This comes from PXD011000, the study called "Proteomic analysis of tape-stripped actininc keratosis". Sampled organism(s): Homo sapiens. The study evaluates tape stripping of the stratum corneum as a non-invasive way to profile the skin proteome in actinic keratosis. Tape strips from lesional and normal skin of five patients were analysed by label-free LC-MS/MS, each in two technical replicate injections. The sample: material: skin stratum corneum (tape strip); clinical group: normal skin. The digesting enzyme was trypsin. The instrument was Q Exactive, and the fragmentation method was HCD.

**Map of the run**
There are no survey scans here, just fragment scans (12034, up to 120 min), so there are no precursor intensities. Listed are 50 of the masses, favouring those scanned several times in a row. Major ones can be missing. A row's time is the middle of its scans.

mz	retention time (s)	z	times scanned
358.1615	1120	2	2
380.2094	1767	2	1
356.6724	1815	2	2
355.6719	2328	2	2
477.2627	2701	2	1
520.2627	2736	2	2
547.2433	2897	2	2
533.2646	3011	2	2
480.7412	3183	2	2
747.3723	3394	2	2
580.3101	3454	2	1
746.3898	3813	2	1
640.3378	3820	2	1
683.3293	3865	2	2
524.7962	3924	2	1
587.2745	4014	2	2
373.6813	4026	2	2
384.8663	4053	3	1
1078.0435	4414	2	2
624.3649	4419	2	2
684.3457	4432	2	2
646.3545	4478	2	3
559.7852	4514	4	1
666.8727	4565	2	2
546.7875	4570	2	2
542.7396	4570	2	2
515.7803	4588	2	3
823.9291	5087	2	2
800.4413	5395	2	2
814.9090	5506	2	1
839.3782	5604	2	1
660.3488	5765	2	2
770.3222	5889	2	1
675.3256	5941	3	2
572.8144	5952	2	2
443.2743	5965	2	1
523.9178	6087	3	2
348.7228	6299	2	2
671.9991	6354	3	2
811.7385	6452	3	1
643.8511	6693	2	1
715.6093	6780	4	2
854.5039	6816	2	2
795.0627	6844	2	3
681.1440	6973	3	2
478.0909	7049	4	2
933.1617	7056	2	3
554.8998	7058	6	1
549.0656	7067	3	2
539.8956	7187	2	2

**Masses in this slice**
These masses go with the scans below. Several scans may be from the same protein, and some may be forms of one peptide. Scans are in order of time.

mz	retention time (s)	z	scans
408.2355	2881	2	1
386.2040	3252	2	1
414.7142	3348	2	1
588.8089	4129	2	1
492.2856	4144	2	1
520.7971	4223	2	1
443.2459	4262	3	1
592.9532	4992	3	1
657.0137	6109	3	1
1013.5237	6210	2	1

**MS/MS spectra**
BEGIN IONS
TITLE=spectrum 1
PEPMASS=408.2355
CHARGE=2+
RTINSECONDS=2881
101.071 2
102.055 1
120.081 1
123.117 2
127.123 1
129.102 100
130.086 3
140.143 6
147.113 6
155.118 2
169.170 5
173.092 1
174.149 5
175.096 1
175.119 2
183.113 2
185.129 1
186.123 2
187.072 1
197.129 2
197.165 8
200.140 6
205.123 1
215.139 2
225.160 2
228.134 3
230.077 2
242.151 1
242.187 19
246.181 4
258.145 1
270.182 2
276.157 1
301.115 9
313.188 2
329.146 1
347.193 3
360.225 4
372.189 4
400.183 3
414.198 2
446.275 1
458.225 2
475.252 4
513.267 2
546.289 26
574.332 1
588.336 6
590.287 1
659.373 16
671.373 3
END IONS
Fragment annotation:
- y1 +K, 147.11
- y2 +V, 246.18
- y3 +N, 360.23
- y4 +D, 475.25
- y5 +A, 546.29
- y6 +I, 659.37
- b2 +[+57.0215]-VI, 270.18
- y1-NH3, 130.09
- y4-NH3, 458.23
- a1, 129.10
- a2, 242.19
- IA internal, 185.13
- AD internal, 187.07
- DN internal, 230.08
- ADN internal, 301.12
- DNV internal, 329.15
- ADNV internal, 400.18
- IADN internal, 414.20
Possible identities: {"[+57.0215]-VIADNVK": "90%"}
From: Triosephosphate isomerase (TPI1, P60174)

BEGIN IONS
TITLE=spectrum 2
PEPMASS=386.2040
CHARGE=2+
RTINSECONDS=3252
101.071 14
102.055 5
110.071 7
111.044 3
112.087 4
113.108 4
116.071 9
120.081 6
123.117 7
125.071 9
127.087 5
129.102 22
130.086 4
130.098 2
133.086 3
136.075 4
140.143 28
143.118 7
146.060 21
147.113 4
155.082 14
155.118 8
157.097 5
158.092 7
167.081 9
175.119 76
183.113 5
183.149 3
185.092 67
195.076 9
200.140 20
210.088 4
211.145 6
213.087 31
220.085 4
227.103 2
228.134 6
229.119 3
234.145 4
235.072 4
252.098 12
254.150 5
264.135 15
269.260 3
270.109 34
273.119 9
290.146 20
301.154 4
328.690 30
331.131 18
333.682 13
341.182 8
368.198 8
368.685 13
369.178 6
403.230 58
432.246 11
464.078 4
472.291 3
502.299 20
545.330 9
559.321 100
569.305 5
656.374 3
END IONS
Fragment annotation:
- y1 +R, 175.12
- y2 +D, 290.15
- y3 +L, 403.23
- y4 +V, 502.30
- y5 +G, 559.32
- y6 +P, 656.37
- y6^2+, 328.69
- b2 +DP, 213.09
- b3 +G, 270.11
- b4 +V, 369.18
- y1-NH3, 158.09
- y2-NH3, 273.12
- b2-H2O, 195.08
- b3-H2O, 252.10
- a2, 185.09
- a4, 341.18
- PG-CO internal, 127.09
- GV-CO internal, 129.10
- PG internal, 155.08
- GV internal, 157.10
- LD internal, 229.12
- PGV internal, 254.15
- imm(R-NH3), 112.09
Possible identities: {"DPGVLDR": "99%"}
From: Protein S100-A11 (S100A11, P31949)

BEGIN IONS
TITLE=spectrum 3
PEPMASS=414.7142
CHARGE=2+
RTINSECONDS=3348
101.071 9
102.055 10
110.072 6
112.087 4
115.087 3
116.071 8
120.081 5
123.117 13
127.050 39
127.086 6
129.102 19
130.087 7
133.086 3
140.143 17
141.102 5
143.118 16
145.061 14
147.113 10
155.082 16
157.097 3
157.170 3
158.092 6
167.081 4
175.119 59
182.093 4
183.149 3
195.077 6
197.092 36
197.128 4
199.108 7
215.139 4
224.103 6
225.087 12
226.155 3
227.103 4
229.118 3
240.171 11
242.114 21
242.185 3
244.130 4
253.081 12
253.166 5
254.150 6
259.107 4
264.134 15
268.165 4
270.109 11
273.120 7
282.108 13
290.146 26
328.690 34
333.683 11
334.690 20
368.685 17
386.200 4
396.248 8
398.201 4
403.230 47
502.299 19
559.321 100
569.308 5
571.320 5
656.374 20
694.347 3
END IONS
Relative to scan 2, this peptide measures about 57.02 Da heavier. Shared peaks include that scan's y1, y2, y3, y4, y5, y6 and y6^2+. Shifted by that mass: scan 2's b2 to 270.11.
Fragment annotation:
- y1 +R, 175.12
- y2 +D, 290.15
- y3 +L, 403.23
- y4 +V, 502.30
- y5 +G, 559.32
- y6 +P, 656.37
- y6^2+, 328.69
- b2 +[+57.0215]-DP, 270.11
- y1-NH3, 158.09
- y2-NH3, 273.12
- y3-NH3, 386.20
- a1, 145.06
- a2, 242.11
- PG-CO internal, 127.09
- GV-CO internal, 129.10
- PG internal, 155.08
- GV internal, 157.10
- LD internal, 229.12
- PGV internal, 254.15
- imm(R-NH3), 112.09
Possible identities: {"[+57.0215]-DPGVLDR": "80%", "D[+57.0215]PGVLDR": "10%"}
From: Protein S100-A11 (S100A11, P31949)

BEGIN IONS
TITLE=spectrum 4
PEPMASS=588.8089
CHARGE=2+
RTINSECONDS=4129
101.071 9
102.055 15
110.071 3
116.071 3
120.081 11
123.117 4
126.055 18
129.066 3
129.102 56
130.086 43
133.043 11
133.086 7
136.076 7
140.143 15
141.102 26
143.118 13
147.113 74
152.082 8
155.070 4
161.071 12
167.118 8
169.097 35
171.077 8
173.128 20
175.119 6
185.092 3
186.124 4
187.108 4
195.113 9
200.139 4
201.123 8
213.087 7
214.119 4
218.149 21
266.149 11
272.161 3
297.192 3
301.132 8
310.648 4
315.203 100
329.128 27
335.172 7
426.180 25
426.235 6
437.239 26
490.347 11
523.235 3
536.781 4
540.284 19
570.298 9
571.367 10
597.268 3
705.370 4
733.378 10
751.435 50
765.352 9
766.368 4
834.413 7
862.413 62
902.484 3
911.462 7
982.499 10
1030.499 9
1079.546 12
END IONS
Fragment annotation:
- y1 +K, 147.11
- y2 +A, 218.15
- y3 +P, 315.20
- y7, 751.44
- y8 +C[+57.0215], 911.46
- y9 +A, 982.50
- y10 +P, 1079.55
- y10^2+, 540.28
- b2 +PP, 195.11
- b3 +A, 266.15
- b4 +C[+57.0215], 426.18
- b5 +P, 523.24
- b7 +PL, 733.38
- b8 +E, 862.41
- b10 +PA, 1030.50
- y1-H2O, 129.10
- y1-NH3, 130.09
- y2-H2O, 200.14
- y2-NH3, 201.12
- y3-H2O, 297.19
- y4-H2O, 426.24
- a2, 167.12
- a7, 705.37
- a8, 834.41
- PA-CO internal, 141.10
- PA internal, 169.10
- PAC[+57.0215] internal, 329.13
- PPLE internal, 437.24
- imm(E), 102.06
- imm(C(cam)), 133.04
Possible identities: {"PPAC[+57.0215]PPLEPAK": "99%"}
From: Sulfhydryl oxidase 1 (QSOX1, O00391)

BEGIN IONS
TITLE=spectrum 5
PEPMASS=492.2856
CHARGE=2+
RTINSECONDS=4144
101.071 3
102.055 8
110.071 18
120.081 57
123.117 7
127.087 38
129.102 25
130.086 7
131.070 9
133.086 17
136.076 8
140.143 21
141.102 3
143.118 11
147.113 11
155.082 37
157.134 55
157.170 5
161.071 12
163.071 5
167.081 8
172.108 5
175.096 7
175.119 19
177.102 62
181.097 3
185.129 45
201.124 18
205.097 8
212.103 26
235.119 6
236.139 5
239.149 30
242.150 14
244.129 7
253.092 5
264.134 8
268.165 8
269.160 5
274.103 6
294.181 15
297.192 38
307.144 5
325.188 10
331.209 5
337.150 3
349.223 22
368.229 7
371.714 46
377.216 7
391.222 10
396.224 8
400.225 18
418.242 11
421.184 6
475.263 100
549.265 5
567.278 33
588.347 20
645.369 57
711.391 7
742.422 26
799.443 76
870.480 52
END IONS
Fragment annotation:
- y1 +R, 175.12
- y3 +GV, 331.21
- y4 +S, 418.24
- y5 +G, 475.26
- y6 +L, 588.35
- y7 +G, 645.37
- y8 +P, 742.42
- y8^2+, 371.71
- y9 +G, 799.44
- y9^2+, 400.23
- y10 +A, 870.48
- b2 +IA, 185.13
- b3 +G, 242.15
- b5 +PG, 396.22
- y9-H2O^2+, 391.22
- a2, 157.13
- a5, 368.23
- GP-CO internal, 127.09
- GP internal, 155.08
- GPG internal, 212.10
- SGV internal, 244.13
- PGL internal, 268.17
- GPGL internal, 325.19
Possible identities: {"IAGPGLGSGVR": "99%"}
From: Filamin-B (FLNB, O75369)

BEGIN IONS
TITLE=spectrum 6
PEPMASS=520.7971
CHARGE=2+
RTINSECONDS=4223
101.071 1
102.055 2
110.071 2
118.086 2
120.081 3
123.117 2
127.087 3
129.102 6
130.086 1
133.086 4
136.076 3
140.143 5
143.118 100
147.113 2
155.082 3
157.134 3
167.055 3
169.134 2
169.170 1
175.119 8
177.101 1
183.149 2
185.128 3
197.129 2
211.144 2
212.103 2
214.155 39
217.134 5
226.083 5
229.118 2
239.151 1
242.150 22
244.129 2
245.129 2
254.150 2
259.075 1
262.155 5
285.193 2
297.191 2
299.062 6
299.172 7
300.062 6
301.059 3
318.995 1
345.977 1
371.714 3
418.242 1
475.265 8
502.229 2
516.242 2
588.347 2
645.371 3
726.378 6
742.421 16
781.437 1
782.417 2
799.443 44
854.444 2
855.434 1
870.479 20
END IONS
Against scan 5, this peptide measures about 57.02 Da heavier. Recurring here: scan 5's y4, y5, y6, y7, y8, y8^2+, y9 and y10. Shifted by that mass: scan 5's b2 to 242.15, b3 to 299.17.
Fragment annotation:
- y1 +R, 175.12
- y4 +SGV, 418.24
- y5 +G, 475.27
- y6 +L, 588.35
- y7 +G, 645.37
- y8 +P, 742.42
- y8^2+, 371.71
- y9 +G, 799.44
- y10 +A, 870.48
- b2 +[+57.0215]-IA, 242.15
- b3 +G, 299.17
- y9-H2O, 781.44
- y9-NH3, 782.42
- a1, 143.12
- a2, 214.16
- GP-CO internal, 127.09
- GP internal, 155.08
- GPG internal, 212.10
- SGV internal, 244.13
Possible identities: {"[+57.0215]-IAGPGLGSGVR": "75%", "another sequence or form": "25%"}
From: Filamin-B (FLNB, O75369), if the peptide is right

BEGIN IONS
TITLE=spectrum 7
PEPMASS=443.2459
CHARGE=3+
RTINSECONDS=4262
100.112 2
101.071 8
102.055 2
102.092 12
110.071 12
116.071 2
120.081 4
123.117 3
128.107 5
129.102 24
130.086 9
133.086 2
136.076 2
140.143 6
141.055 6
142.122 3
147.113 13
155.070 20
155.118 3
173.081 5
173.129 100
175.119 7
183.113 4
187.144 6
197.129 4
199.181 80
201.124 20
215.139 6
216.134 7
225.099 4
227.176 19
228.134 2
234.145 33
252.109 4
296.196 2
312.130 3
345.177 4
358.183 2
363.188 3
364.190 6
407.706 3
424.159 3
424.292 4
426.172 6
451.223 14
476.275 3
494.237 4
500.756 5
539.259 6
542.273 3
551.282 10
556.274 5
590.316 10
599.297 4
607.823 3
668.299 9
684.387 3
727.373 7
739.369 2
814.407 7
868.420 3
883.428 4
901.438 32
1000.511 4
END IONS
Fragment annotation:
- y1 +K, 147.11
- y2 +S, 234.15
- y3 +E, 363.19
- y4 +L, 476.28
- y5 +N, 590.32
- y6 +H, 727.37
- y6^2+, 364.19
- y7 +S, 814.41
- y7^2+, 407.71
- y8 +S, 901.44
- y8^2+, 451.22
- y9 +V, 1000.51
- y9^2+, 500.76
- y10^2+ +T, 551.28
- y11^2+ +L, 607.82
- b2 +LL, 227.18
- y1-H2O, 129.10
- y1-NH3, 130.09
- y2-H2O, 216.13
- y3-H2O, 345.18
- y8-H2O, 883.43
- y10-H2O^2+, 542.27
- a2, 199.18
- TV-CO internal, 173.13
- TV-H2O internal, 183.11
- LT-CO internal, 187.14
- LT-H2O internal, 197.13
- TV internal, 201.12
- LT internal, 215.14
- SH internal, 225.10
- NL internal, 228.13
- HN internal, 252.11
- SSH internal, 312.13
- SSHN internal, 426.17
- HNLE internal, 494.24
- imm(E), 102.06
- imm(H), 110.07
Possible identities: {"LLTVSSHNLESK": "99%"}
From: Proactivator polypeptide-like 1 (PSAPL1, Q6NUJ1)

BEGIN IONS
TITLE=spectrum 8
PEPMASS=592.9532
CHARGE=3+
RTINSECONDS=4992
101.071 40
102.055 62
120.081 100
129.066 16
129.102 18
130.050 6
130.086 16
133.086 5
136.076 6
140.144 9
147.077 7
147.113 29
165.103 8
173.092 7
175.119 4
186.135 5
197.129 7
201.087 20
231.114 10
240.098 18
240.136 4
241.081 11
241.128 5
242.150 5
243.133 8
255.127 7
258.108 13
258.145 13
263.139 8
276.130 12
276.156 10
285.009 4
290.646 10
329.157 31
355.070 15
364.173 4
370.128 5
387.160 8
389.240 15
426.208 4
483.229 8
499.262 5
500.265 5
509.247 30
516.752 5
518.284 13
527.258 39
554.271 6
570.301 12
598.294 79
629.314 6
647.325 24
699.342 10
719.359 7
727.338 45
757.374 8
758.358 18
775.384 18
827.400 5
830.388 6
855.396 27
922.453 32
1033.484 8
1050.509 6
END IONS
Fragment annotation: -
Possible identities: no reliable match

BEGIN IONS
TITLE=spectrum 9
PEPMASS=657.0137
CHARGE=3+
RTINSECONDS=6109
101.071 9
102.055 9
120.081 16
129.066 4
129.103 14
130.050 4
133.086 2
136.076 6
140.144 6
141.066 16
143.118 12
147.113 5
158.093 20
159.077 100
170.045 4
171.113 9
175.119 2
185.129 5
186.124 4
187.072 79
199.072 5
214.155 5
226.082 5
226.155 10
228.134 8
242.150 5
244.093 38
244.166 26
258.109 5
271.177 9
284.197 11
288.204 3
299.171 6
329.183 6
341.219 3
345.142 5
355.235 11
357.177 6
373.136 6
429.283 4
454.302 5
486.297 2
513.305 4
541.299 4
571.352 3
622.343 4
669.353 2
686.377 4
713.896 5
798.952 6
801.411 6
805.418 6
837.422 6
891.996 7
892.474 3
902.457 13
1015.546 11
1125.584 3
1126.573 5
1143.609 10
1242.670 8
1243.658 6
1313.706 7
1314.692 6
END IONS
Fragment annotation:
- y1 +K, 147.11
- y2 +P, 244.17
- y4 +GK, 429.28
- y6 +QE, 686.38
- y7 +D, 801.41
- y8 +T, 902.46
- y9 +I, 1015.55
- y10 +Q, 1143.61
- y11 +V, 1242.67
- y12 +A, 1313.71
- y13^2+ +L, 713.90
- y15^2+ +GL, 798.95
- b2 +DA, 187.07
- b3 +G, 244.09
- b4 +E, 373.14
- y1-H2O, 129.10
- y2-H2O, 226.16
- y3-NH3, 355.24
- y5-NH3, 541.30
- y6-NH3, 669.35
- y10-H2O, 1125.58
- y10-NH3, 1126.57
- b3-H2O, 226.08
- a2, 159.08
- a4, 345.14
- AG internal, 129.07
- GL-CO internal, 143.12
- GL internal, 171.11
- LA internal, 185.13
- GK internal, 186.12
- QI-CO internal, 214.16
- VQ internal, 228.13
- QI internal, 242.15
- QE internal, 258.11
- GLL internal, 284.20
- AVQ internal, 299.17
- VQI internal, 341.22
- GEGL internal, 357.18
- imm(Q), 101.07
- imm(E), 102.06
Possible identities: {"DAGEGLLAVQITDQEGKPK": "99%"}
From: Filamin-B (FLNB, O75369)

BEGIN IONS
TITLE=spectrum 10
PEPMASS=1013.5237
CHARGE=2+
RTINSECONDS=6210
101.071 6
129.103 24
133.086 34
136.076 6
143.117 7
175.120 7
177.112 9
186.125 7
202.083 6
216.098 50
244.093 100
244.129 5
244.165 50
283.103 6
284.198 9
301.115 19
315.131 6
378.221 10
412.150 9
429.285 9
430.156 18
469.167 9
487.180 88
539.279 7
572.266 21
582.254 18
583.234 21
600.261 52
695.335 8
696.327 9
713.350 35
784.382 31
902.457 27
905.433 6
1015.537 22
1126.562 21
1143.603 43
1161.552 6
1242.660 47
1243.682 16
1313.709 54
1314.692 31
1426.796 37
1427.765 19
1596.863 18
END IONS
Fragment annotation:
- y2 +PK, 244.17
- y4 +GK, 429.29
- y8, 902.46
- y9 +I, 1015.54
- y10 +Q, 1143.60
- y11 +V, 1242.66
- y12 +A, 1313.71
- y13 +L, 1426.80
- b2 +D[+57.0215]A, 244.09
- b3 +G, 301.12
- b4 +E, 430.16
- b5 +G, 487.18
- b6 +L, 600.26
- b7 +L, 713.35
- b8 +A, 784.38
- y1-H2O, 129.10
- y10-NH3, 1126.56
- b3-H2O, 283.10
- b4-H2O, 412.15
- b5-H2O, 469.17
- b6-H2O, 582.25
- b7-H2O, 695.34
- a2, 216.10
- a6, 572.27
- GK internal, 186.13
- GLL internal, 284.20
- QEG internal, 315.13
- imm(Q), 101.07
Possible identities: {"D[+57.0215]AGEGLLAVQITDQEGKPK": "35%", "[+57.0215]-DAGEGLLAVQITDQEGKPK": "10%", "another sequence or form": "55%"}
From: Filamin-B (FLNB, O75369), if the peptide is right

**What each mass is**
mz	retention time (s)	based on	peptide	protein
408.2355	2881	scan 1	[+57.0215]-VIADNVK	TPI1
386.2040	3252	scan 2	DPGVLDR	S100A11
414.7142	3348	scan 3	[+57.0215]-DPGVLDR (site uncertain)	S100A11
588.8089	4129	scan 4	PPAC[+57.0215]PPLEPAK	QSOX1
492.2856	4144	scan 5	IAGPGLGSGVR	FLNB
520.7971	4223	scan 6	[+57.0215]-IAGPGLGSGVR (uncertain)	FLNB, if the peptide is right
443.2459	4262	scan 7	LLTVSSHNLESK	PSAPL1
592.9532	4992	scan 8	unassigned	-
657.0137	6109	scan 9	DAGEGLLAVQITDQEGKPK	FLNB
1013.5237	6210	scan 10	D[+57.0215]AGEGLLAVQITDQEGKPK (only a guess)	FLNB, if the peptide is right

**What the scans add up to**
- Scans 5 and 9: 2 peptides of Filamin-B (FLNB, O75369). These scans cover residues 1426-1436 and 1546-1564 of its 2602 residues. Scans 6 and 10 may belong here too.